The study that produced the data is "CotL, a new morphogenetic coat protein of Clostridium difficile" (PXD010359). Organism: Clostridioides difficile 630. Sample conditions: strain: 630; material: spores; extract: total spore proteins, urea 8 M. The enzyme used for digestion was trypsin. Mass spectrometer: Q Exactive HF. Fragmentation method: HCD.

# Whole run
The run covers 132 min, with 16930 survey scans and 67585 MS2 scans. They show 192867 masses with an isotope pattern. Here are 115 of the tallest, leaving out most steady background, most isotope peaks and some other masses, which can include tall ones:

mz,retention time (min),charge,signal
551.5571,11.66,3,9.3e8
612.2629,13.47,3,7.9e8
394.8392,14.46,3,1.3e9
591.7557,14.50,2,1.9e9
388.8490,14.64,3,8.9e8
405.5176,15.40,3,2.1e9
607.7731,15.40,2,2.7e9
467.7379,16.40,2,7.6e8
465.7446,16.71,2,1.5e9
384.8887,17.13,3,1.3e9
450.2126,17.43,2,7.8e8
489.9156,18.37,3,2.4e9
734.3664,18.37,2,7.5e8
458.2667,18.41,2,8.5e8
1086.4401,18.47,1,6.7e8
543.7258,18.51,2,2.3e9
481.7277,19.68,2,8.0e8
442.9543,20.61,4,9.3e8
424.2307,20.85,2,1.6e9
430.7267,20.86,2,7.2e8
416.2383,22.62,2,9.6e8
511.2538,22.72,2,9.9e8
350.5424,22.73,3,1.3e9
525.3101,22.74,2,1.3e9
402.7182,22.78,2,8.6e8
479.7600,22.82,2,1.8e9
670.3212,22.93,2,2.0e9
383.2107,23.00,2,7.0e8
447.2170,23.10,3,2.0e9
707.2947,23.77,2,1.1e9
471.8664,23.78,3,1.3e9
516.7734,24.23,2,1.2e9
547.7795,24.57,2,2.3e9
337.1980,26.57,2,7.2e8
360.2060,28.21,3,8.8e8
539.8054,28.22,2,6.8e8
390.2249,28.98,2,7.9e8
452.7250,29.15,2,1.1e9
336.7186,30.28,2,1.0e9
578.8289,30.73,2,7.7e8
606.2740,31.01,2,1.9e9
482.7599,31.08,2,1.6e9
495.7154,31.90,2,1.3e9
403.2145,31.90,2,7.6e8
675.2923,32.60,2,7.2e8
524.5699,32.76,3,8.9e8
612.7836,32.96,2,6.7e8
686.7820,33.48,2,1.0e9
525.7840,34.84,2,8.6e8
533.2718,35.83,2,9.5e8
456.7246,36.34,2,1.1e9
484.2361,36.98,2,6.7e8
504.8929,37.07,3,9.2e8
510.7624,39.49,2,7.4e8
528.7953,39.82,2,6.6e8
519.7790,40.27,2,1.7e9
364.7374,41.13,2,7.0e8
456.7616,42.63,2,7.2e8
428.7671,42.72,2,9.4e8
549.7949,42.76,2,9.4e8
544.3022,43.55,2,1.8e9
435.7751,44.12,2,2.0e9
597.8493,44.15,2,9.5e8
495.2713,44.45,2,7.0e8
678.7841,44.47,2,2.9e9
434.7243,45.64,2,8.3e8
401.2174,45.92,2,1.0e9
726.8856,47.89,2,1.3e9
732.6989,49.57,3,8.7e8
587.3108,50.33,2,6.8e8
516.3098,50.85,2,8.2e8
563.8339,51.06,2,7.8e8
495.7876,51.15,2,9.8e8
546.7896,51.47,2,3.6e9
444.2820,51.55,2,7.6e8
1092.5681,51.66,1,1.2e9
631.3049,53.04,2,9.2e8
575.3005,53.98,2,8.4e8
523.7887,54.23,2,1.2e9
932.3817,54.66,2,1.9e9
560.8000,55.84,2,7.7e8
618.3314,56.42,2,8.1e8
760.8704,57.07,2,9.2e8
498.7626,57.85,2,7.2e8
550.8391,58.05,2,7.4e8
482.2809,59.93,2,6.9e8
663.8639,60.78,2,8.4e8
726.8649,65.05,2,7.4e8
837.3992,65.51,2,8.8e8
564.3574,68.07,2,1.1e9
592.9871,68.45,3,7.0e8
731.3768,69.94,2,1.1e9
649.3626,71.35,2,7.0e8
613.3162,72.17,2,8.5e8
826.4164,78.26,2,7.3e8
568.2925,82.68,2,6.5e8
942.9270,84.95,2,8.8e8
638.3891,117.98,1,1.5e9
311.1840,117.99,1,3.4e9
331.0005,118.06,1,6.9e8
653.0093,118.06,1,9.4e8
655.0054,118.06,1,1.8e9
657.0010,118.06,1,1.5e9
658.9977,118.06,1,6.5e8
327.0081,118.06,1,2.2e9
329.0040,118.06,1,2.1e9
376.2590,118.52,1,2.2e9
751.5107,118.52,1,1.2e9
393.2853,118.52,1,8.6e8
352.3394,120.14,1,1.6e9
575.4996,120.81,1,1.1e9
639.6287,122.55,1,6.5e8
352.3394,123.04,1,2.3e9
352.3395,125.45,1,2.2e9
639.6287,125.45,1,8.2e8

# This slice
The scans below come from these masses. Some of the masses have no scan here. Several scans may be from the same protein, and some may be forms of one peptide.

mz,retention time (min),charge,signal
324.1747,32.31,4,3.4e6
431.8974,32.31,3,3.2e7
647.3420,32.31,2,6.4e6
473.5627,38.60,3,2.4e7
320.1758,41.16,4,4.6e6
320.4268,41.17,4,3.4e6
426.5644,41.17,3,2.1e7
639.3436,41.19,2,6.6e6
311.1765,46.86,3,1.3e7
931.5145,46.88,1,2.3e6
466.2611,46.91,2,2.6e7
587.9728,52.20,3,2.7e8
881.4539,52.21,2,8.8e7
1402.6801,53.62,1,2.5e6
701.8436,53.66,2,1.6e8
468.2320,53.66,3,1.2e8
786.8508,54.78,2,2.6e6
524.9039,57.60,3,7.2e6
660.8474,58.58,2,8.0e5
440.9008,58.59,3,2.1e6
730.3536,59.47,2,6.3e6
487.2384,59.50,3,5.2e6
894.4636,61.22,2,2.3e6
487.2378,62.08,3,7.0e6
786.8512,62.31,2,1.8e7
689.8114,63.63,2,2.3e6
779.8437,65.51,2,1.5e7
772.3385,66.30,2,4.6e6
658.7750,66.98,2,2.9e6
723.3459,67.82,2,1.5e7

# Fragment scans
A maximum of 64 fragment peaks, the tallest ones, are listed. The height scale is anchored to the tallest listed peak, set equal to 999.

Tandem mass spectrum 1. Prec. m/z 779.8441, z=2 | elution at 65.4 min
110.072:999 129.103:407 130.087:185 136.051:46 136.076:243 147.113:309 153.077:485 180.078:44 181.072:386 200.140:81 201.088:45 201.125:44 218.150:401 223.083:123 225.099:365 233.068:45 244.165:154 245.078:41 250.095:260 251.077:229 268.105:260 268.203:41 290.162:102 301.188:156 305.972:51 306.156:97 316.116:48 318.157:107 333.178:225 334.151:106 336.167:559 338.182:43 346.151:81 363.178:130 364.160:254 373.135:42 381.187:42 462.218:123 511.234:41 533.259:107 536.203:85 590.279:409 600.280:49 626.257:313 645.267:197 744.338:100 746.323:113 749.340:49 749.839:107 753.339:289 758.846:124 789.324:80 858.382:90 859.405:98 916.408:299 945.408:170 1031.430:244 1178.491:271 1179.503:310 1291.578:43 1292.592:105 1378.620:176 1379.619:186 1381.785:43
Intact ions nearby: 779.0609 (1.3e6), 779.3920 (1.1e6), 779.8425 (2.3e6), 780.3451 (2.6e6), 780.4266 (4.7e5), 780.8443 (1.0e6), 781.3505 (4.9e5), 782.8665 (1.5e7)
Interpretation: [Carbamyl]-HSLFDYYGAEDAK
Probability: 90%
From: Pyruvate:ferredoxin oxidoreductase (pfo, Q183B6)
Explained peaks:
147.113	y1+
218.150	y2+
333.178	y3+
462.218	y4+
533.259	y5+
590.279	y6+
753.339	y7+
916.408	y8+
1031.430	y9+
1178.491	y10+
1291.578	y11+
1378.620	y12+
181.072	b1+
268.105	b2+
381.187	b3+
129.103	y1-H2O+
130.087	y1-NH3+
200.140	y2-H2O+
201.125	y2-NH3+
250.095	b2-H2O+
363.178	b3-H2O+
153.077	a1+
201.088	internal-AE
245.078	internal-ED
316.116	internal-AED
373.135	internal-GAED
110.072	H immonium
136.076	Y immonium
1179.503	y10+ M+1
1379.619	y12+ M+1

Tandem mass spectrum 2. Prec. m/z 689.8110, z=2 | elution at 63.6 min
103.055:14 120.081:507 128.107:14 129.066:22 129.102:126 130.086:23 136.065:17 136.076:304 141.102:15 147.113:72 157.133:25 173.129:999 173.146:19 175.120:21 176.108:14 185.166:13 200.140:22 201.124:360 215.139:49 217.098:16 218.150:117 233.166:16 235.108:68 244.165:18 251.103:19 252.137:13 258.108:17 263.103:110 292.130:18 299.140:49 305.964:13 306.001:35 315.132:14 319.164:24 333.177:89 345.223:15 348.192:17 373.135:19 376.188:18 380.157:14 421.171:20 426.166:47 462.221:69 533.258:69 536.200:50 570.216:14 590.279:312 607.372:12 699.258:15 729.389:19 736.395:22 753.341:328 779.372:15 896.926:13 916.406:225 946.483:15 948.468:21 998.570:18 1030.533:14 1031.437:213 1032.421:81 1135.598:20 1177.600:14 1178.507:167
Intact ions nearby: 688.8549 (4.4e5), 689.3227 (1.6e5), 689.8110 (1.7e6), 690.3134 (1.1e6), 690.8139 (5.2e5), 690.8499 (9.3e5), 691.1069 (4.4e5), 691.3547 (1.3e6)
Compared with scan 1, the neutral mass is about 180.07 Da lighter. The peaks in common include that scan's y3+, y4+, y5+, y6+, y7+, y8+, y9+ and y10+. Moved by the same mass: that scan's b3+ to 201.124 (b2+ here).
Interpretation: SLFDYYGAEDAK
Probability: 99%
From: Pyruvate:ferredoxin oxidoreductase (pfo, Q183B6)
Explained peaks:
147.113	y1+
218.150	y2+
333.177	y3+
462.221	y4+
533.258	y5+
590.279	y6+
753.341	y7+
916.406	y8+
1031.437	y9+
1178.507	y10+
201.124	b2+
348.192	b3+
129.102	y1-H2O+
130.086	y1-NH3+
200.140	y2-H2O+
173.129	a2+
129.066	internal-GA
235.108	internal-FD-CO
258.108	internal-GAE
263.103	internal-FD
292.130	internal-YGA
373.135	internal-GAED
376.188	internal-LFD
421.171	internal-YGAE
426.166	internal-FDY
120.081	F immonium
136.076	Y immonium

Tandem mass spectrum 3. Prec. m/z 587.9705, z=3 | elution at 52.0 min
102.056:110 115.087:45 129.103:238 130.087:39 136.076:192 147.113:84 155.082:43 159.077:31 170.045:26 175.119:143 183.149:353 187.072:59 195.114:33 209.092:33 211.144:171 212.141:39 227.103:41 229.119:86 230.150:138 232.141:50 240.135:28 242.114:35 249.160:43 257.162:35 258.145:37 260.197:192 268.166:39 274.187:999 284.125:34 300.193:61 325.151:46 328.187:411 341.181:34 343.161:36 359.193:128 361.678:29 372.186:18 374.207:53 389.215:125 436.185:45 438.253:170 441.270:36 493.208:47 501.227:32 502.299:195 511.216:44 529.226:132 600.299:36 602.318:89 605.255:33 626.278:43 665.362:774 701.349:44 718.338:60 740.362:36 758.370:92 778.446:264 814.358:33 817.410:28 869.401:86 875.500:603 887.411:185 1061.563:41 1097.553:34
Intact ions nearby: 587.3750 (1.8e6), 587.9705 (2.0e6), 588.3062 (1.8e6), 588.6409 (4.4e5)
Interpretation: TKEPGSTGEPLYLDVR
Probability: 99%
From: Pyruvate:ferredoxin oxidoreductase (pfo, Q183B6)
Explained peaks:
175.119	y1+
274.187	y2+
389.215	y3+
195.114	y3++
502.299	y4+
665.362	y5+
778.446	y6+
875.500	y7+
438.253	y7++
1061.563	y9+
230.150	b2+
359.193	b3+
600.299	b6+
701.349	b7+
758.370	b8+
887.411	b9+
1097.553	b11+
257.162	y2-NH3+
372.186	y3-NH3+
212.141	b2-H2O+
341.181	b3-H2O+
740.362	b8-H2O+
869.401	b9-H2O+
155.082	internal-PG
159.077	internal-TG
183.149	internal-PL-CO
187.072	internal-GE
209.092	internal-EP-H2O
211.144	internal-PL
227.103	internal-EP
229.119	internal-LD
240.135	internal-KE-H2O
242.114	internal-PGS
258.145	internal-KE
284.125	internal-EPG
328.187	internal-LDV
343.161	internal-PGST
374.207	internal-PLY
529.226	internal-PGSTGE
602.318	internal-PLYLD
102.056	E immonium
136.076	Y immonium

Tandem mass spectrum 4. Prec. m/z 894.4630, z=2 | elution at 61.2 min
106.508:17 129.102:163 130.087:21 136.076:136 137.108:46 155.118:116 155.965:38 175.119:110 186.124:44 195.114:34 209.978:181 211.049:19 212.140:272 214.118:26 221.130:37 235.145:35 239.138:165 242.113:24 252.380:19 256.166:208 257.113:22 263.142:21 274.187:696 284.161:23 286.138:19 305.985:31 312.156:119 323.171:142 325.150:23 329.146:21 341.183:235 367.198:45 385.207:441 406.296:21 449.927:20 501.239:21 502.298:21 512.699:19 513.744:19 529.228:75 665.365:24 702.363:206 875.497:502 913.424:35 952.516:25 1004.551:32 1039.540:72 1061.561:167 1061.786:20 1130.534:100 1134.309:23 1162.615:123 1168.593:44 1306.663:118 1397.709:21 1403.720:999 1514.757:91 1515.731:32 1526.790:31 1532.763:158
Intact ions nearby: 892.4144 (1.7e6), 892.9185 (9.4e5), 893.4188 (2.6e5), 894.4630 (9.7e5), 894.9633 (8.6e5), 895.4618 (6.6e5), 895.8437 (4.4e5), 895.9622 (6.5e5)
Against scan 3, the neutral mass is about 26.02 Da heavier. The peaks in common include that scan's y1+, y2+, y4+, y5+, y7+ and y9+. Shifted by that mass: scan 3's b2+ to 256.166, b3+ to 385.207, b9+ to 913.424.
Interpretation: [Delta:H(2)C(2)]-TKEPGSTGEPLYLDVR
Probability: 75%
From: Pyruvate:ferredoxin oxidoreductase (pfo, Q183B6), if the peptide is right
Explained peaks:
175.119	y1+
274.187	y2+
502.298	y4+
665.365	y5+
875.497	y7+
1004.551	y8+
1061.561	y9+
1162.615	y10+
1306.663	y12+
1403.720	y13+
702.363	y13++
1532.763	y14+
256.166	b2+
385.207	b3+
913.424	b9+
1514.757	b14+
1515.731	y14-NH3+
239.138	b2-NH3+
367.198	b3-H2O+
242.113	internal-PGS
529.228	internal-PGSTGE
136.076	Y immonium

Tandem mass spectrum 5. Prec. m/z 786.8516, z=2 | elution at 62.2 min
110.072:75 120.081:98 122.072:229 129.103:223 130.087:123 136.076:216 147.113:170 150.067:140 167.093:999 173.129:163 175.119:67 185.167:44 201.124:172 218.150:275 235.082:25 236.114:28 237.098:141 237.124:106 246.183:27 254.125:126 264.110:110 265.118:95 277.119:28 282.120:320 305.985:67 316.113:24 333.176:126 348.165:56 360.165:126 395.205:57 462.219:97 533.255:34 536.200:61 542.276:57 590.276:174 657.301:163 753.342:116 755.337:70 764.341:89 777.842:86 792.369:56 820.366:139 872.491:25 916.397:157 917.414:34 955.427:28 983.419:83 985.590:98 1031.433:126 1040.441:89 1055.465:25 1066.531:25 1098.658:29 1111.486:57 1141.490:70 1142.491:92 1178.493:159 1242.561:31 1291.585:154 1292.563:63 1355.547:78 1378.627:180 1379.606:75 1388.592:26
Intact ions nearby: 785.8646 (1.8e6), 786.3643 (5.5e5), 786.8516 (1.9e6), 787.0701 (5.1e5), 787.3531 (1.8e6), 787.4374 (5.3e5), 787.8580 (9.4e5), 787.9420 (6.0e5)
Relative to scan 1, the neutral mass is about 14.01 Da heavier. Recurring here: scan 1's y5+, y6+, y7+, y8+, y9+, y10+, y11+ and y12+. Moved by the same mass: that scan's b2+ to 282.120, b3+ to 395.205.
Interpretation: H[Carbamidomethyl]SLFDYYGAEDAK
Probability: 60%
Next best: [Carbamidomethyl]-HSLFDYYGAEDAK (confidence 30%)
Same sequence; the site is what is uncertain.
From: Pyruvate:ferredoxin oxidoreductase (pfo, Q183B6)
Explained peaks (first sequence):
147.113	y1+
218.150	y2+
333.176	y3+
462.219	y4+
533.255	y5+
590.276	y6+
753.342	y7+
916.397	y8+
1031.433	y9+
1178.493	y10+
1291.585	y11+
1378.627	y12+
282.120	b2+
395.205	b3+
542.276	b4+
657.301	b5+
820.366	b6+
983.419	b7+
1040.441	b8+
1111.486	b9+
1355.547	b11+
129.103	y1-H2O+
130.087	y1-NH3+
201.124	y2-NH3+
264.110	b2-H2O+
167.093	a1+
254.125	a2+
792.369	a6+
955.427	a7+
777.842	prec-H2O++
316.113	internal-AED
110.072	H immonium
120.081	F immonium
136.076	Y immonium

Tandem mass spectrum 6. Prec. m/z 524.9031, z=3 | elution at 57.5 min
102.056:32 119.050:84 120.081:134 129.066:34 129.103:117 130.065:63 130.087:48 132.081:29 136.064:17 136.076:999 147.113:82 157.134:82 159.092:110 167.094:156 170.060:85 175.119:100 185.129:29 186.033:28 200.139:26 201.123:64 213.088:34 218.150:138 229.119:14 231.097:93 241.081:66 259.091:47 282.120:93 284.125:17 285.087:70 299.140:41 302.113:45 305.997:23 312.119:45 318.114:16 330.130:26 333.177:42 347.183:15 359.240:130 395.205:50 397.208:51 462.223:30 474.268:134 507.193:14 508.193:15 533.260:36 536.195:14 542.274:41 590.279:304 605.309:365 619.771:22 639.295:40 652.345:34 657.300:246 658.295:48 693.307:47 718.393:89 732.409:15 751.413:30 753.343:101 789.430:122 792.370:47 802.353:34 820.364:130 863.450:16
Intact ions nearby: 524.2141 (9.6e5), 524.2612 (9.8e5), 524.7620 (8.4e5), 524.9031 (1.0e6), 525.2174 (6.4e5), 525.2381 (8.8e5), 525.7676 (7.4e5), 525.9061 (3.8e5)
Interpretation: H[Carbamidomethyl]SLFDYYGAEDAK
Probability: 40%
Next best: [Carbamidomethyl]-HSLFDYYGAEDAK (confidence 30%)
Same sequence; the site is what is uncertain.
From: Pyruvate:ferredoxin oxidoreductase (pfo, Q183B6), if the peptide is right
Explained peaks (first sequence):
147.113	y1+
218.150	y2+
333.177	y3+
167.094	y3++
462.223	y4+
533.260	y5+
590.279	y6+
753.343	y7+
282.120	b2+
395.205	b3+
542.274	b4+
657.300	b5+
820.364	b6+
129.103	y1-H2O+
130.087	y1-NH3+
200.139	y2-H2O+
201.123	y2-NH3+
639.295	b5-H2O+
802.353	b6-H2O+
792.370	a6+
129.066	internal-GA
102.056	E immonium
120.081	F immonium
136.076	Y immonium

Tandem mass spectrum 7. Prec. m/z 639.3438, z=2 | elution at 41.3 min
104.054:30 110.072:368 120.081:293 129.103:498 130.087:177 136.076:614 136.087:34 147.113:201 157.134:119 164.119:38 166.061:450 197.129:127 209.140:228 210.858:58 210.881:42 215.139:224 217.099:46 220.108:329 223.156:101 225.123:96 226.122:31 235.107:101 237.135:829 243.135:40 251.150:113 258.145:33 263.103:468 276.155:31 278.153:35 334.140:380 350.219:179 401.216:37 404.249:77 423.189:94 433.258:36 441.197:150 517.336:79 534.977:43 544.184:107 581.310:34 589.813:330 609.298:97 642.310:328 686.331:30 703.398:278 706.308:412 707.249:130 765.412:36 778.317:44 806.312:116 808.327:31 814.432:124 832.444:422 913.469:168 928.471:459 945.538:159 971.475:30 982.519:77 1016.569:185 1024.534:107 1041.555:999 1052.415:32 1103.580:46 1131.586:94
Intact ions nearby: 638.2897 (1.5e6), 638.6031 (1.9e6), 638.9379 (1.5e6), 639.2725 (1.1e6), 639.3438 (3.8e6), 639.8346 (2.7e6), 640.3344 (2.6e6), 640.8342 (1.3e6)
Interpretation: VHLYRPFSMK
Probability: 99%
From: Pyruvate:ferredoxin oxidoreductase (pfo, Q183B6)
Explained peaks:
147.113	y1+
278.153	y2+
765.412	y6+
928.471	y7+
1041.555	y8+
589.813	y9++
237.135	b2+
350.219	b3+
1131.586	b9+
129.103	y1-H2O+
130.087	y1-NH3+
1024.534	y8-NH3+
982.519	b8-H2O+
209.140	a2+
1103.580	a9+
217.099	internal-FS-H2O
223.156	internal-HL-CO
235.107	internal-FS
251.150	internal-HL
433.258	internal-LYR
104.054	M immonium
110.072	H immonium
120.081	F immonium
136.076	Y immonium
Probably co-isolated: FDAIEGELKEK, charge 2, m/z 639.83; its peaks: b2+ 263.103, y2+ 276.155, b3+ 334.140, y3+ 404.249, y4+ 517.336, y6+ 703.398, y7+ 832.444, y9+ 1016.569

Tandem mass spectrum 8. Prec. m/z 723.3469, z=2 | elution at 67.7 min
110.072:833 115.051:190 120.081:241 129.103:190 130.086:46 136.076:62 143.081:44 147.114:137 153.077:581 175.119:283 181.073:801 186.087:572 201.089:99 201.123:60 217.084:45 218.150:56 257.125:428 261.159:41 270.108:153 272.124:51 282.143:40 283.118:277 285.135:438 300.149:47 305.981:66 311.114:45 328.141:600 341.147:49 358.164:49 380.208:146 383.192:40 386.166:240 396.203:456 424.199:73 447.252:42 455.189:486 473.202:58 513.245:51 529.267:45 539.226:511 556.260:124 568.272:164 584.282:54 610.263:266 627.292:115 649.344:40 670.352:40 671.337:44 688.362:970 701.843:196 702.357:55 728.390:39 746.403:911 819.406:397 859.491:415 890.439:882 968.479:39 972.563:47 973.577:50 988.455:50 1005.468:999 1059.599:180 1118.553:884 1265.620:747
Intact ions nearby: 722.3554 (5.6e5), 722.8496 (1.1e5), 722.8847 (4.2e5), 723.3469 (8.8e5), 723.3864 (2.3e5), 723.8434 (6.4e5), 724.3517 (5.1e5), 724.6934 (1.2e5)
Interpretation: [Carbamyl]-HFLDAMPSTVER
Probability: 90%
From: Pyruvate:ferredoxin oxidoreductase (pfo, Q183B6)
Explained peaks:
175.119	y1+
688.362	y6+
819.406	y7+
890.439	y8+
1005.468	y9+
1118.553	y10+
1265.620	y11+
181.073	b1+
328.141	b2+
627.292	b5+
670.352	y6-H2O+
671.337	y6-NH3+
153.077	a1+
300.149	a2+
201.123	internal-TV
261.159	internal-FL
110.072	H immonium
120.081	F immonium

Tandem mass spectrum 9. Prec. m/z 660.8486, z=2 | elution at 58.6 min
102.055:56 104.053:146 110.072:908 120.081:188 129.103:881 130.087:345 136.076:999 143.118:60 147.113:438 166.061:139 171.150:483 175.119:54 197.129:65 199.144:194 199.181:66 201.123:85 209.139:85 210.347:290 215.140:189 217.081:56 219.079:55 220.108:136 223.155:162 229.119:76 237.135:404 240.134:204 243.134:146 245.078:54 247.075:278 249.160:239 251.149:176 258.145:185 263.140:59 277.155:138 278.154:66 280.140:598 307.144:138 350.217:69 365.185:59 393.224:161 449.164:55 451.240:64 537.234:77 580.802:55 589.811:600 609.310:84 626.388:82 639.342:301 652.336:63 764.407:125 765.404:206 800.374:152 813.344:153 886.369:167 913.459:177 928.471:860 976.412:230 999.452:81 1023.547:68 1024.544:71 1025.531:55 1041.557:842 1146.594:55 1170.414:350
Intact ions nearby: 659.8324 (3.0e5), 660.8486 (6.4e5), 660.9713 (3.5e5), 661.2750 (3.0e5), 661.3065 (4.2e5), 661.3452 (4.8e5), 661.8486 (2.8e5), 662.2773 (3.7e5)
Relative to scan 7, this peptide measures about 43.01 Da heavier. Shared peaks include scan 7's y1+, y2+, y6+, y7+, y8+ and y9++. Shifted by that mass: that scan's b2+ to 280.140, b3+ to 393.224.
Interpretation: [Carbamyl]-VHLYRPFSMK
Probability: 90%
From: Pyruvate:ferredoxin oxidoreductase (pfo, Q183B6)
Explained peaks:
147.113	y1+
278.154	y2+
365.185	y3+
609.310	y5+
765.404	y6+
928.471	y7+
1041.557	y8+
589.811	y9++
280.140	b2+
393.224	b3+
129.103	y1-H2O+
130.087	y1-NH3+
1023.547	y8-H2O+
580.802	y9-H2O++
1025.531	b8-H2O+
652.336	prec-NH3++
219.079	internal-SM
223.155	internal-HL-CO
249.160	internal-LY-CO
251.149	internal-HL
277.155	internal-LY
104.053	M immonium
110.072	H immonium
120.081	F immonium
136.076	Y immonium
1024.544	y8-H2O+ M+1

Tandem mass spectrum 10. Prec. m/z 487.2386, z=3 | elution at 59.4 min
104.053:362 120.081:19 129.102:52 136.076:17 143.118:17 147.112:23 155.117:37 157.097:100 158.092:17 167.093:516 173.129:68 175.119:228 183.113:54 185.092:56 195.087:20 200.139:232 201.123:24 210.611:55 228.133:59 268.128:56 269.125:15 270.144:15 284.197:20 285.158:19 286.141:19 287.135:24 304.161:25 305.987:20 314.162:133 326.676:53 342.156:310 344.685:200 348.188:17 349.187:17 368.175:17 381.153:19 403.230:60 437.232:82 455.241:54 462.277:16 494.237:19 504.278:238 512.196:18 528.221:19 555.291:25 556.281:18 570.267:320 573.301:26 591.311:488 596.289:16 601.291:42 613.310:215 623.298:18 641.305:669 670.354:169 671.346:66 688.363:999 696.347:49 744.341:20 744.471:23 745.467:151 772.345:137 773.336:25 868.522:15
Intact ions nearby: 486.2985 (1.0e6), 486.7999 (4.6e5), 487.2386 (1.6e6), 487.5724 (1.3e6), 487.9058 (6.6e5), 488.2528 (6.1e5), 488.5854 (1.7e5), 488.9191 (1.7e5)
Against scan 8, the neutral mass is about 14.01 Da heavier. The peaks in common include that scan's y1+ and y6+. Shifted by that mass: scan 8's b1+ to 195.087, b2+ to 342.156, b5+ to 641.305.
Interpretation: [Carbamidomethyl]-HFLDAMPSTVER
Probability: 50%
Next best: H[Carbamidomethyl]FLDAMPSTVER (confidence 40%)
Same sequence; the site is what is uncertain.
From: Pyruvate:ferredoxin oxidoreductase (pfo, Q183B6)
Explained peaks (first sequence):
175.119	y1+
304.161	y2+
403.230	y3+
504.278	y4+
591.311	y5+
688.363	y6+
344.685	y6++
195.087	b1+
342.156	b2+
455.241	b3+
570.267	b4+
641.305	b5+
772.345	b6+
158.092	y1-NH3+
287.135	y2-NH3+
573.301	y5-H2O+
670.354	y6-H2O+
494.237	y9-H2O++
437.232	b3-H2O+
623.298	b5-H2O+
167.093	a1+
314.162	a2+
613.310	a5+
157.097	internal-PS-CO
173.129	internal-TV-CO
183.113	internal-TV-H2O
185.092	internal-PS
201.123	internal-TV
268.128	internal-PST-H2O
286.141	internal-PST
104.053	M immonium
120.081	F immonium

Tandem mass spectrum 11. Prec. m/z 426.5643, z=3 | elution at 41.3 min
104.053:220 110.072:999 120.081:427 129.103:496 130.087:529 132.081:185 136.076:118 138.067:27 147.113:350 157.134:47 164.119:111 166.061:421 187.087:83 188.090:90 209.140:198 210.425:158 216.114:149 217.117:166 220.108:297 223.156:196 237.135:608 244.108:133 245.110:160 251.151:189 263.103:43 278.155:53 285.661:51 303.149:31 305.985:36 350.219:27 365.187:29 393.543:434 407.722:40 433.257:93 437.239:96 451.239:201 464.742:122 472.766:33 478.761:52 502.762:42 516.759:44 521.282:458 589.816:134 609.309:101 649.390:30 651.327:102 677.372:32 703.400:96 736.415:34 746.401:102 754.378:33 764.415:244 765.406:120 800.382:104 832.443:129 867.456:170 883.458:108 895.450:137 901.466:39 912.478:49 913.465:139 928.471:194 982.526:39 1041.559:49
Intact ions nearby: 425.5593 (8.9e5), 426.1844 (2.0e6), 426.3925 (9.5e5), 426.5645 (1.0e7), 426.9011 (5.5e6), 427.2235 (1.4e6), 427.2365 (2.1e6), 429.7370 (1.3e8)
Same neutral mass as scan 7, in a different charge state and at about the same time. Shared peaks include scan 7's b2+, b3+, y1+, y2+, y6+, y7+, y8+ and y9++.
Interpretation: VHLYRPFSMK
Probability: 99%
From: Pyruvate:ferredoxin oxidoreductase (pfo, Q183B6)
Explained peaks:
147.113	y1+
278.155	y2+
365.187	y3+
609.309	y5+
765.406	y6+
928.471	y7+
464.742	y7++
1041.559	y8+
521.282	y8++
589.816	y9++
393.543	y9+++
237.135	b2+
350.219	b3+
129.103	y1-H2O+
130.087	y1-NH3+
982.526	b8-H2O+
209.140	a2+
223.156	internal-HL-CO
251.151	internal-HL
433.257	internal-LYR
104.053	M immonium
110.072	H immonium
120.081	F immonium
136.076	Y immonium

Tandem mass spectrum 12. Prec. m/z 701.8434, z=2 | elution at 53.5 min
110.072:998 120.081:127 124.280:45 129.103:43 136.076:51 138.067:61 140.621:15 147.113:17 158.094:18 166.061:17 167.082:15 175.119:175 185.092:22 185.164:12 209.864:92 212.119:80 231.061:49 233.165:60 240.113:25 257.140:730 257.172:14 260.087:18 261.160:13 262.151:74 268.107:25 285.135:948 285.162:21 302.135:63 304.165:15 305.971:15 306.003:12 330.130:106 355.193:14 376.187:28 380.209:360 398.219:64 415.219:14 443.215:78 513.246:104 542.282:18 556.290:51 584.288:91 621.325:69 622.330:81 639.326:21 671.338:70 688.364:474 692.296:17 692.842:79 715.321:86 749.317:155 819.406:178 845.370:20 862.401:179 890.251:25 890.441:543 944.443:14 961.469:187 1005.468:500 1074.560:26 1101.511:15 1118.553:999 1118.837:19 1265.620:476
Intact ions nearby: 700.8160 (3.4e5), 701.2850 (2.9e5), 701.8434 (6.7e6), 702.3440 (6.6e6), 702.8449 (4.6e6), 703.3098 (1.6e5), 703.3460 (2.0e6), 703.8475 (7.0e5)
Compared with scan 8, this peptide measures about 43.01 Da lighter. Shared peaks include that scan's y1+, y6+, y7+, y8+, y9+, y10+ and y11+. Moved by the same mass: that scan's b2+ to 285.135, b5+ to 584.288.
Interpretation: HFLDAMPSTVER
Probability: 99%
From: Pyruvate:ferredoxin oxidoreductase (pfo, Q183B6)
Explained peaks:
175.119	y1+
304.165	y2+
688.364	y6+
819.406	y7+
890.441	y8+
1005.468	y9+
1118.553	y10+
1265.620	y11+
285.135	b2+
398.219	b3+
513.246	b4+
584.288	b5+
715.321	b6+
158.094	y1-NH3+
671.338	y6-NH3+
380.209	b3-H2O+
257.140	a2+
556.290	a5+
692.842	prec-H2O++
167.082	internal-PS-H2O
185.092	internal-PS
233.165	internal-FL-CO
261.160	internal-FL
376.187	internal-FLD
110.072	H immonium
120.081	F immonium

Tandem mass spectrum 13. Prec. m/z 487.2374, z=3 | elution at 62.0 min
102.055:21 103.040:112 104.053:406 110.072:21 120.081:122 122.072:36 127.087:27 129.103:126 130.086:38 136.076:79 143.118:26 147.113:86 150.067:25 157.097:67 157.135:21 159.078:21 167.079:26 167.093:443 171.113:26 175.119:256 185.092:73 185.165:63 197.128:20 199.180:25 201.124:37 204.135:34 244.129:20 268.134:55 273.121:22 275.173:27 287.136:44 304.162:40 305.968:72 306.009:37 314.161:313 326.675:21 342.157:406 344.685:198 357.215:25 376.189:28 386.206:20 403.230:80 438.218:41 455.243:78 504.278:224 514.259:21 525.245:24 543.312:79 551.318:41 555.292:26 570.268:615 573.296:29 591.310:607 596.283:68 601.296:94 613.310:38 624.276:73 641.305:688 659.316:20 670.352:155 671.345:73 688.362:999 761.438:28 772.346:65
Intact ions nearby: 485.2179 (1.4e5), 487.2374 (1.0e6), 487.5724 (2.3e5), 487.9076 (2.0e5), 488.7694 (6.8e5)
Interpretation: H[Carbamidomethyl]FLDAMPSTVER
Probability: 40%
Next best: [Carbamidomethyl]-HFLDAMPSTVER (confidence 30%)
Same sequence; the site is what is uncertain.
From: Pyruvate:ferredoxin oxidoreductase (pfo, Q183B6), if the peptide is right
Explained peaks (first sequence):
175.119	y1+
304.162	y2+
403.230	y3+
504.278	y4+
591.310	y5+
688.362	y6+
344.685	y6++
342.157	b2+
455.243	b3+
570.268	b4+
641.305	b5+
772.346	b6+
287.136	y2-NH3+
386.206	y3-NH3+
244.129	y4-NH3++
573.296	y5-H2O+
670.352	y6-H2O+
167.093	a1+
314.161	a2+
613.310	a5+
157.097	internal-PS-CO
185.092	internal-PS
201.124	internal-TV
376.189	internal-FLD
102.055	E immonium
104.053	M immonium
110.072	H immonium
120.081	F immonium

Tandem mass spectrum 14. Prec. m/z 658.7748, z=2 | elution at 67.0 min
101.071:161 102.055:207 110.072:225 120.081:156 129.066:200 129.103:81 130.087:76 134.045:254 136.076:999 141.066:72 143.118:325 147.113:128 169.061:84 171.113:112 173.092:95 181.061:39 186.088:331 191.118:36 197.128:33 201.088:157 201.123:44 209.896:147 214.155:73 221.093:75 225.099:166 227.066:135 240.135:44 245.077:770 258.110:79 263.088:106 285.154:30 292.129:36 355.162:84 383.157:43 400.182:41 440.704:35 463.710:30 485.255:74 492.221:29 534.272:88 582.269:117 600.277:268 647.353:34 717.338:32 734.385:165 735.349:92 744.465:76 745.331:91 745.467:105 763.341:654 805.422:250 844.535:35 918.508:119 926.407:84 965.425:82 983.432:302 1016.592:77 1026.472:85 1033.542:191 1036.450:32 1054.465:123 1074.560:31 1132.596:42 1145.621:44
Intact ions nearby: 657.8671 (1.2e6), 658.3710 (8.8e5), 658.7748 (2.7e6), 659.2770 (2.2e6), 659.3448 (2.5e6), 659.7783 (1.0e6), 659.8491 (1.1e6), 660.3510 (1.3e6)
Interpretation: HSLFDYYGAED
Probability: 99%
From: Pyruvate:ferredoxin oxidoreductase (pfo, Q183B6)
Explained peaks:
134.045	y1+
263.088	y2+
225.099	b2+
485.255	b4+
600.277	b5+
763.341	b6+
926.407	b7+
463.710	b7++
983.432	b8+
492.221	b8++
1054.465	b9+
245.077	y2-H2O+
582.269	b5-H2O+
745.331	b6-H2O+
965.425	b8-H2O+
1036.450	b9-H2O+
735.349	a6+
1026.472	a9+
101.071	internal-GA-CO
129.066	internal-GA
173.092	internal-AE-CO
201.088	internal-AE
201.123	internal-SL
221.093	internal-YG
258.110	internal-GAE
292.129	internal-YGA
102.055	E immonium
110.072	H immonium
120.081	F immonium
136.076	Y immonium

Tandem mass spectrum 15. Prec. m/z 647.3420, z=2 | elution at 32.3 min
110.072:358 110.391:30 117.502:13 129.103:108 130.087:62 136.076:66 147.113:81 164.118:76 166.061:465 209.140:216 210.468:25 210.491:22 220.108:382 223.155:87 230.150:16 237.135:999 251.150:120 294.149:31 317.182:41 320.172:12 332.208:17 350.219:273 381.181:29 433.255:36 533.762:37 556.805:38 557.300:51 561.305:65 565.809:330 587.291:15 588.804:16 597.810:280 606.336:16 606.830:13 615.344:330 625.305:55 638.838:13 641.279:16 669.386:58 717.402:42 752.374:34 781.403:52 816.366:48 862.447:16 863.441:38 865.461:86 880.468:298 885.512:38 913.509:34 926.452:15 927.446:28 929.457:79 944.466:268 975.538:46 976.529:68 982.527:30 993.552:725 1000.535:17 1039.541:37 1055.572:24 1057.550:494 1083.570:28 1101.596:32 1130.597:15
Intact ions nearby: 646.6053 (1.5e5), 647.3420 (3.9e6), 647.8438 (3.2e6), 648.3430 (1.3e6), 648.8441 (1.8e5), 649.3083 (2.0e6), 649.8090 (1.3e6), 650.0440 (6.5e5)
Relative to scan 7, this peptide measures about 16.00 Da heavier. Recurring here: scan 7's b2+, b3+ and y1+. Shifted by that mass, divided by the ion's charge: that scan's y2+ to 294.149, y6+ to 781.403, y7+ to 944.466, y8+ to 1057.550, y9++ to 597.810.
Interpretation: VHLYRPFSM[Oxidation]K
Probability: 99%
From: Pyruvate:ferredoxin oxidoreductase (pfo, Q183B6)
Explained peaks:
147.113	y1+
294.149	y2+
381.181	y3+
625.305	y5+
781.403	y6+
944.466	y7+
1057.550	y8+
597.810	y9++
237.135	b2+
350.219	b3+
669.386	b5+
913.509	b7+
1000.535	b8+
129.103	y1-H2O+
130.087	y1-NH3+
230.150	y2-CH4SO+
317.182	y3-CH4SO+
561.305	y5-CH4SO+
717.402	y6-CH4SO+
880.468	y7-CH4SO+
926.452	y7-H2O+
927.446	y7-NH3+
993.552	y8-CH4SO+
1039.541	y8-H2O+
565.809	y9-CH4SO++
588.804	y9-H2O++
332.208	b3-H2O+
982.527	b8-H2O+
1083.570	b9-CH4SO+
209.140	a2+
885.512	a7+
615.344	prec-CH4SO++
223.155	internal-HL-CO
251.150	internal-HL
320.172	internal-YR
433.255	internal-LYR
110.072	H immonium
136.076	Y immonium

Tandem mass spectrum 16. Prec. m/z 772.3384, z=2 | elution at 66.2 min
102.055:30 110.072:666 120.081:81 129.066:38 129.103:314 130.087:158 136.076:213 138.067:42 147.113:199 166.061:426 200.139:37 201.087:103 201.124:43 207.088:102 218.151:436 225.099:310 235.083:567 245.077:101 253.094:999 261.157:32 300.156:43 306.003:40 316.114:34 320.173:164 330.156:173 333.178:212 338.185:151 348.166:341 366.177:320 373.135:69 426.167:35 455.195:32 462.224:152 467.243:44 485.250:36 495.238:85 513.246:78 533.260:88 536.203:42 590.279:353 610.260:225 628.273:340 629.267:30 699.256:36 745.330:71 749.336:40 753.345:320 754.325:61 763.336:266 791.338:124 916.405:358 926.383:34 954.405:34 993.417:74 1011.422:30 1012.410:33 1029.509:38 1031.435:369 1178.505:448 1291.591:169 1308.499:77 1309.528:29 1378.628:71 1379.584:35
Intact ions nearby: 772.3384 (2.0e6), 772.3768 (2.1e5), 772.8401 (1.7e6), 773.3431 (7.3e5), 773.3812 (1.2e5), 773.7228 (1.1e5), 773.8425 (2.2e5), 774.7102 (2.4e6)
Relative to scan 1, this peptide measures about 15.01 Da lighter. The peaks in common include scan 1's y5+, y6+, y7+, y8+, y9+, y10+, y11+ and y12+. Moved by the same mass: that scan's b1+ to 166.061, b2+ to 253.094, b3+ to 366.177.
Interpretation: [Formyl]-HSLFDYYGAEDAK
Probability: 90%
From: Pyruvate:ferredoxin oxidoreductase (pfo, Q183B6)
Explained peaks:
147.113	y1+
218.151	y2+
333.178	y3+
462.224	y4+
533.260	y5+
590.279	y6+
753.345	y7+
916.405	y8+
1031.435	y9+
1178.505	y10+
1291.591	y11+
1378.628	y12+
166.061	b1+
253.094	b2+
366.177	b3+
513.246	b4+
628.273	b5+
791.338	b6+
954.405	b7+
1011.422	b8+
129.103	y1-H2O+
130.087	y1-NH3+
200.139	y2-H2O+
201.124	y2-NH3+
235.083	b2-H2O+
348.166	b3-H2O+
495.238	b4-H2O+
610.260	b5-H2O+
993.417	b8-H2O+
138.067	a1+
225.099	a2+
338.185	a3+
485.250	a4+
763.336	prec-H2O++
129.066	internal-GA
201.087	internal-AE
245.077	internal-ED
316.114	internal-AED
373.135	internal-GAED
426.167	internal-FDY
455.195	internal-YYGA
102.055	E immonium
110.072	H immonium
120.081	F immonium
136.076	Y immonium

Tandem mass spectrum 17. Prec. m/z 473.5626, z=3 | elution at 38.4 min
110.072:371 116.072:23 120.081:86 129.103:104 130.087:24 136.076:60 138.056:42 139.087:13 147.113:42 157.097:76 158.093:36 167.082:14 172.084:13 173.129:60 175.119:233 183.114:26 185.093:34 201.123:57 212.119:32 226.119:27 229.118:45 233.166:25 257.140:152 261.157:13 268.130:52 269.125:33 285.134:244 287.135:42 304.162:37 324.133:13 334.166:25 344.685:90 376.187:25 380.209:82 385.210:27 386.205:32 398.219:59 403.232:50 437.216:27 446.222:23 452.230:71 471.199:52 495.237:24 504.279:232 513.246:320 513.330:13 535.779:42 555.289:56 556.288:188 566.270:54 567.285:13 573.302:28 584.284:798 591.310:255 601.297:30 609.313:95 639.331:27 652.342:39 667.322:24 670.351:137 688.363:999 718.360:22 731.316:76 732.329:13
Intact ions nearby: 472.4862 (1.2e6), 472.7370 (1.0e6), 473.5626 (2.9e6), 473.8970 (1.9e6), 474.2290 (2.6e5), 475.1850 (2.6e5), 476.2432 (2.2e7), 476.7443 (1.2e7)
Relative to scan 12, this peptide measures about 15.99 Da heavier. The peaks in common include scan 12's b2+, b3+, b4+, b5+, y1+, y2+ and y6+. Shifted by that mass: scan 12's b6+ to 731.316.
Interpretation: HFLDAM[Oxidation]PSTVER
Probability: 99%
From: Pyruvate:ferredoxin oxidoreductase (pfo, Q183B6)
Explained peaks:
175.119	y1+
304.162	y2+
403.232	y3+
504.279	y4+
591.310	y5+
688.363	y6+
344.685	y6++
285.134	b2+
398.219	b3+
513.246	b4+
584.284	b5+
731.316	b6+
158.093	y1-NH3+
287.135	y2-NH3+
386.205	y3-NH3+
573.302	y5-H2O+
670.351	y6-H2O+
380.209	b3-H2O+
495.237	b4-H2O+
566.270	b5-H2O+
667.322	b6-CH4SO+
257.140	a2+
556.288	a5+
452.230	prec-CH4SO+++
157.097	internal-PS-CO
167.082	internal-PS-H2O
173.129	internal-TV-CO
183.114	internal-TV-H2O
185.093	internal-PS
201.123	internal-TV
229.118	internal-LD
376.187	internal-FLD
385.210	internal-PSTV
110.072	H immonium
120.081	F immonium

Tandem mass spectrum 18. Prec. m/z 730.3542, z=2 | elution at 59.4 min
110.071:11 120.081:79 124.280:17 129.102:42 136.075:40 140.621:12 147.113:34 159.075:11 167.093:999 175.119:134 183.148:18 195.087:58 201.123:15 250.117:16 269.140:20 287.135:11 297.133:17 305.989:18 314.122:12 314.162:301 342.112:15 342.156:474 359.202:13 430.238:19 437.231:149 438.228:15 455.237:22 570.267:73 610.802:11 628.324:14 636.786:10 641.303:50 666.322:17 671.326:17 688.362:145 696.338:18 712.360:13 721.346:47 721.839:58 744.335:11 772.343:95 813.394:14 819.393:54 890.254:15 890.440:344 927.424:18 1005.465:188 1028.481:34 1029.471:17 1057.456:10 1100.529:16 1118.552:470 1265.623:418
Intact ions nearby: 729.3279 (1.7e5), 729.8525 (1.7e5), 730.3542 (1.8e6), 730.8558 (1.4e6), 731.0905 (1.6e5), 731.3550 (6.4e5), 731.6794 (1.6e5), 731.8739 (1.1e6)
Relative to scan 12, the neutral mass is about 57.02 Da heavier. Recurring here: scan 12's y1+, y6+, y7+, y8+, y9+, y10+ and y11+. Shifted by that mass: that scan's b2+ to 342.156, b3+ to 455.237, b4+ to 570.267, b5+ to 641.303, b6+ to 772.343.
Interpretation: H[Carbamidomethyl]FLDAMPSTVER
Probability: 80%
Next best: [Carbamidomethyl]-HFLDAMPSTVER (confidence 10%)
Same sequence; the site is what is uncertain.
From: Pyruvate:ferredoxin oxidoreductase (pfo, Q183B6)
Explained peaks (first sequence):
175.119	y1+
688.362	y6+
819.393	y7+
890.440	y8+
1005.465	y9+
1118.552	y10+
1265.623	y11+
342.156	b2+
455.237	b3+
570.267	b4+
641.303	b5+
772.343	b6+
287.135	y2-NH3+
1100.529	y10-H2O+
437.231	b3-H2O+
167.093	a1+
314.162	a2+
721.346	prec-H2O++
721.839	prec-NH3++
201.123	internal-TV
110.071	H immonium
120.081	F immonium

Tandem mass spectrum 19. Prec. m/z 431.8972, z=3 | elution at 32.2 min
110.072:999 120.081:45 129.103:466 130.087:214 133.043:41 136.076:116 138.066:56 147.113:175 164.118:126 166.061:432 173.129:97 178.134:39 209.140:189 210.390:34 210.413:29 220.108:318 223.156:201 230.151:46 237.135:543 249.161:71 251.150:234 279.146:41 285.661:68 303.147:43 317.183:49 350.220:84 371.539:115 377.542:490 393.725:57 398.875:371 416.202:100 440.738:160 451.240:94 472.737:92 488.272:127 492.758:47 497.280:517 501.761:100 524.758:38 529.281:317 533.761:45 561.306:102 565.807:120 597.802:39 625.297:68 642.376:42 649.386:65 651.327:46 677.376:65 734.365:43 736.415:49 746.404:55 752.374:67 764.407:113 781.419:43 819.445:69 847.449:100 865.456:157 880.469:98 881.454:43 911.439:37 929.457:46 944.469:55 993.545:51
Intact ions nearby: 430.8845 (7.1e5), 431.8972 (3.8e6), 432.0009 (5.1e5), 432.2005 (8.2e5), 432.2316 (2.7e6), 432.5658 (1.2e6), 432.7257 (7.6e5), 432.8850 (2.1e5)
The same neutral mass as scan 15, at another charge and at about the same time. Recurring here: scan 15's b2+, b3+, y1+, y5+, y7+ and y9++.
Interpretation: VHLYRPFSM[Oxidation]K
Probability: 99%
From: Pyruvate:ferredoxin oxidoreductase (pfo, Q183B6)
Explained peaks:
147.113	y1+
625.297	y5+
944.469	y7+
472.737	y7++
529.281	y8++
597.802	y9++
398.875	y9+++
237.135	b2+
350.220	b3+
129.103	y1-H2O+
130.087	y1-NH3+
230.151	y2-CH4SO+
317.183	y3-CH4SO+
561.306	y5-CH4SO+
880.469	y7-CH4SO+
440.738	y7-CH4SO++
497.280	y8-CH4SO++
565.807	y9-CH4SO++
209.140	a2+
110.072	H immonium
120.081	F immonium
136.076	Y immonium

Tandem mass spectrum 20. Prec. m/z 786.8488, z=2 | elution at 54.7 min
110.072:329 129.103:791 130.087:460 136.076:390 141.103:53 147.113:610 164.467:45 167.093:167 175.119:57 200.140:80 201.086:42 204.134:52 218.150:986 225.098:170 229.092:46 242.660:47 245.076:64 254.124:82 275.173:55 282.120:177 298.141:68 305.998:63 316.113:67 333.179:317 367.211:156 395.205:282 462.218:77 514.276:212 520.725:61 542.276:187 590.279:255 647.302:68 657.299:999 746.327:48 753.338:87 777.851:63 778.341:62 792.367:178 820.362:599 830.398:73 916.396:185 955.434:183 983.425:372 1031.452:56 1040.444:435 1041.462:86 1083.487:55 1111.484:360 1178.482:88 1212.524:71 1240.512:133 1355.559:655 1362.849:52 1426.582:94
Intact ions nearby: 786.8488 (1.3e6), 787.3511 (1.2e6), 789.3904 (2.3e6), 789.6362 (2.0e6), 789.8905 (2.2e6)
Interpretation: H[Carbamidomethyl]SLFDYYGAEDAK
Probability: 45%
Next best: [Carbamidomethyl]-HSLFDYYGAEDAK (confidence 20%)
Same sequence; the site is what is uncertain.
From: Pyruvate:ferredoxin oxidoreductase (pfo, Q183B6), if the peptide is right
Explained peaks (first sequence):
147.113	y1+
218.150	y2+
333.179	y3+
462.218	y4+
590.279	y6+
753.338	y7+
916.396	y8+
1178.482	y10+
282.120	b2+
395.205	b3+
542.276	b4+
657.299	b5+
820.362	b6+
983.425	b7+
1040.444	b8+
520.725	b8++
1111.484	b9+
1240.512	b10+
1355.559	b11+
1426.582	b12+
129.103	y1-H2O+
130.087	y1-NH3+
200.140	y2-H2O+
167.093	a1+
254.124	a2+
367.211	a3+
514.276	a4+
792.367	a6+
955.434	a7+
1083.487	a9+
1212.524	a10+
777.851	prec-H2O++
778.341	prec-NH3++
201.086	internal-AE
245.076	internal-ED
316.113	internal-AED
110.072	H immonium
136.076	Y immonium

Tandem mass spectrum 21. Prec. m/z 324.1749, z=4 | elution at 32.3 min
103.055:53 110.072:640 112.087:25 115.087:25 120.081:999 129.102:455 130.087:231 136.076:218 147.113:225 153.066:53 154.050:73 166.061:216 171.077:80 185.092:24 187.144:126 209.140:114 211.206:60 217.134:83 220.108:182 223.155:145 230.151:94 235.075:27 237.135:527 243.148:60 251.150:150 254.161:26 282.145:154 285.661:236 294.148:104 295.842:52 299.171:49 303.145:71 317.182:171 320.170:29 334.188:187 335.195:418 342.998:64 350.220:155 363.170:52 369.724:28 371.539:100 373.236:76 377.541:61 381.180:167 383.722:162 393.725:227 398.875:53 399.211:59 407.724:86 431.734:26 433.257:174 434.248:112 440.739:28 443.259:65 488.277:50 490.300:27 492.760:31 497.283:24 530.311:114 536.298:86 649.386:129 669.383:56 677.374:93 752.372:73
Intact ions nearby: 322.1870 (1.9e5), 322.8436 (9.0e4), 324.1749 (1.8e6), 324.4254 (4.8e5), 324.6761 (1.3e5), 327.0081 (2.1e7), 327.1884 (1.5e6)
Same neutral mass as scan 19, at another charge and at about the same time. Recurring here: scan 19's b2+, b3+, y1+ and y9+++.
Interpretation: VHLYRPFSM[Oxidation]K
Probability: 99%
From: Pyruvate:ferredoxin oxidoreductase (pfo, Q183B6)
Explained peaks:
147.113	y1+
294.148	y2+
381.180	y3+
398.875	y9+++
237.135	b2+
350.220	b3+
669.383	b5+
335.195	b5++
383.722	b6++
334.188	b8+++
129.102	y1-H2O+
130.087	y1-NH3+
230.151	y2-CH4SO+
317.182	y3-CH4SO+
363.170	y3-H2O+
209.140	a2+
223.155	internal-HL-CO
235.075	internal-SM[Oxidation]
251.150	internal-HL
254.161	internal-RP
320.170	internal-YR
433.257	internal-LYR
530.311	internal-LYRP
110.072	H immonium
112.087	R-NH3 immonium
120.081	F immonium
136.076	Y immonium
399.211	y9+++ M+1

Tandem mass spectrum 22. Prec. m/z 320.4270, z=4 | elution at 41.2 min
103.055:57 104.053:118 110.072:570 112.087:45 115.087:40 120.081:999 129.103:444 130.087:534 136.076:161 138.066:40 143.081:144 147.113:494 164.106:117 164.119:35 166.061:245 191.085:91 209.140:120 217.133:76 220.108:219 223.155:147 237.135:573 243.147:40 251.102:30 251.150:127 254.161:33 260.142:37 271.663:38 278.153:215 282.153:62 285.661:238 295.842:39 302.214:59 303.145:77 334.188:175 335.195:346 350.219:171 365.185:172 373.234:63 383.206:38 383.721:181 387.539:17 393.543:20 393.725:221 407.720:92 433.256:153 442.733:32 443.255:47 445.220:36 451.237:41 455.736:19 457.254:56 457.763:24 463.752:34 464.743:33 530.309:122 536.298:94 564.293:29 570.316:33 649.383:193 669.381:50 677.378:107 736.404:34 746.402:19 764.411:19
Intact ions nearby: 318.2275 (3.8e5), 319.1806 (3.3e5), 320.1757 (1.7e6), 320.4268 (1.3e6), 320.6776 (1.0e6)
Interpretation: VHLYRPFSMK at M+1
Probability: 99%
From: Pyruvate:ferredoxin oxidoreductase (pfo, Q183B6)
Explained peaks:
147.113	y1+
278.153	y2+
365.185	y3+
383.206	y6++
464.743	y7++
393.543	y9+++
237.135	b2+
350.219	b3+
669.381	b5+
335.195	b5++
383.721	b6++
457.254	b7++
334.188	b8+++
129.103	y1-H2O+
130.087	y1-NH3+
260.142	y2-H2O+
455.736	y7-H2O++
209.140	a2+
223.155	internal-HL-CO
251.150	internal-HL
254.161	internal-RP
433.256	internal-LYR
530.309	internal-LYRP
564.293	internal-YRPF
570.316	internal-HLYR
104.053	M immonium
110.072	H immonium
112.087	R-NH3 immonium
120.081	F immonium
136.076	Y immonium

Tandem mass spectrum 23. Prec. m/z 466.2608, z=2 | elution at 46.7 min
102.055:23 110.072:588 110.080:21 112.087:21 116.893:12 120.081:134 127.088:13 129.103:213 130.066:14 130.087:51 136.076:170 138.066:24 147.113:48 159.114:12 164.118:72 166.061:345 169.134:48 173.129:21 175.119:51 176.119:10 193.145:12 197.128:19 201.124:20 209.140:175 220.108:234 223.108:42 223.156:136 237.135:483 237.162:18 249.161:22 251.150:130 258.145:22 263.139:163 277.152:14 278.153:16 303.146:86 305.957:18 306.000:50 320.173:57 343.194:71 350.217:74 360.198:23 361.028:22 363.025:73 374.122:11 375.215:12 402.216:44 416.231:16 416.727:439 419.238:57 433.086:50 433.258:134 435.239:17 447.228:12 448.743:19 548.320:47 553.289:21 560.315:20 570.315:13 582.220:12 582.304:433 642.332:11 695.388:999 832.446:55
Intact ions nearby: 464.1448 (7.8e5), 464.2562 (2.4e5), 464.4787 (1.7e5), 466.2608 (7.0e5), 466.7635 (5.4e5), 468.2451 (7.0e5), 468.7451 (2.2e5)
Against scan 11, this peptide measures about 346.16 Da lighter. Recurring here: that scan's b2+ and b3+. Shifted by that mass, divided by the ion's charge: scan 11's y5+ to 263.139 (y2+ here), y6+ to 419.238 (y3+ here), y7+ to 582.304 (y4+ here), y8+ to 695.388 (y5+ here), y9++ to 416.727 (y6++ here).
Interpretation: VHLYRPF
Probability: 98%
From: Pyruvate:ferredoxin oxidoreductase (pfo, Q183B6)
Explained peaks:
263.139	y2+
419.238	y3+
582.304	y4+
695.388	y5+
832.446	y6+
416.727	y6++
237.135	b2+
350.217	b3+
402.216	y3-NH3+
209.140	a2+
223.156	internal-HL-CO
249.161	internal-LY-CO
251.150	internal-HL
277.152	internal-LY
320.173	internal-YR
433.258	internal-LYR
570.315	internal-HLYR
110.072	H immonium
112.087	R-NH3 immonium
120.081	F immonium
136.076	Y immonium

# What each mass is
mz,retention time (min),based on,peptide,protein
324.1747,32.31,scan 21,VHLYRPFSM[Oxidation]K,pfo
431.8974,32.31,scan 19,VHLYRPFSM[Oxidation]K,pfo
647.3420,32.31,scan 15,VHLYRPFSM[Oxidation]K,pfo
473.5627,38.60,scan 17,HFLDAM[Oxidation]PSTVER,pfo
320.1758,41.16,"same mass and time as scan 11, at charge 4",VHLYRPFSMK,pfo
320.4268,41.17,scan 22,VHLYRPFSMK at M+1,pfo
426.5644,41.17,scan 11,VHLYRPFSMK,pfo
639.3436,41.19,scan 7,VHLYRPFSMK,pfo
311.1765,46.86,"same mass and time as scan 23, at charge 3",VHLYRPF,pfo
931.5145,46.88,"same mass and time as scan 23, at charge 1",VHLYRPF,pfo
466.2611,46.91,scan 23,VHLYRPF,pfo
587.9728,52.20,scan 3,TKEPGSTGEPLYLDVR,pfo
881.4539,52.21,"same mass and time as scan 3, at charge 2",TKEPGSTGEPLYLDVR,pfo
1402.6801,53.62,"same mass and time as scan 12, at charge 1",HFLDAMPSTVER,pfo
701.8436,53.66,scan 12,HFLDAMPSTVER,pfo
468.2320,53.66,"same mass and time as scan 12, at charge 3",HFLDAMPSTVER,pfo
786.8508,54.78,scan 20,H[Carbamidomethyl]SLFDYYGAEDAK (only a guess),"pfo, if the peptide is right"
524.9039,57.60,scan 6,H[Carbamidomethyl]SLFDYYGAEDAK (only a guess),"pfo, if the peptide is right"
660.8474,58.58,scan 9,[Carbamyl]-VHLYRPFSMK,pfo
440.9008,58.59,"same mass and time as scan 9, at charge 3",[Carbamyl]-VHLYRPFSMK,pfo
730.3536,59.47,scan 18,H[Carbamidomethyl]FLDAMPSTVER (site uncertain),pfo
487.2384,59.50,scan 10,[Carbamidomethyl]-HFLDAMPSTVER (site uncertain),pfo
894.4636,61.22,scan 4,[Delta:H(2)C(2)]-TKEPGSTGEPLYLDVR (uncertain),"pfo, if the peptide is right"
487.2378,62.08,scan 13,H[Carbamidomethyl]FLDAMPSTVER (only a guess),"pfo, if the peptide is right"
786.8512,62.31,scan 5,H[Carbamidomethyl]SLFDYYGAEDAK (site uncertain),pfo
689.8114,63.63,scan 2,SLFDYYGAEDAK,pfo
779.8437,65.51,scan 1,[Carbamyl]-HSLFDYYGAEDAK,pfo
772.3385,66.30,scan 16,[Formyl]-HSLFDYYGAEDAK,pfo
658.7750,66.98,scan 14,HSLFDYYGAED,pfo
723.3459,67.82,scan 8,[Carbamyl]-HFLDAMPSTVER,pfo

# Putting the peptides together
- Scans 1, 2, 3, 5, 7, 8, 9, 10, 11, 12, 14, 15, 16, 17, 18, 19, 21, 22 and 23: 7 peptides of Pyruvate:ferredoxin oxidoreductase (pfo, Q183B6). These scans cover residues 258-270, 302-323 and 330-345 of its 1179 residues. Scans 4, 6, 13 and 20 may belong here too.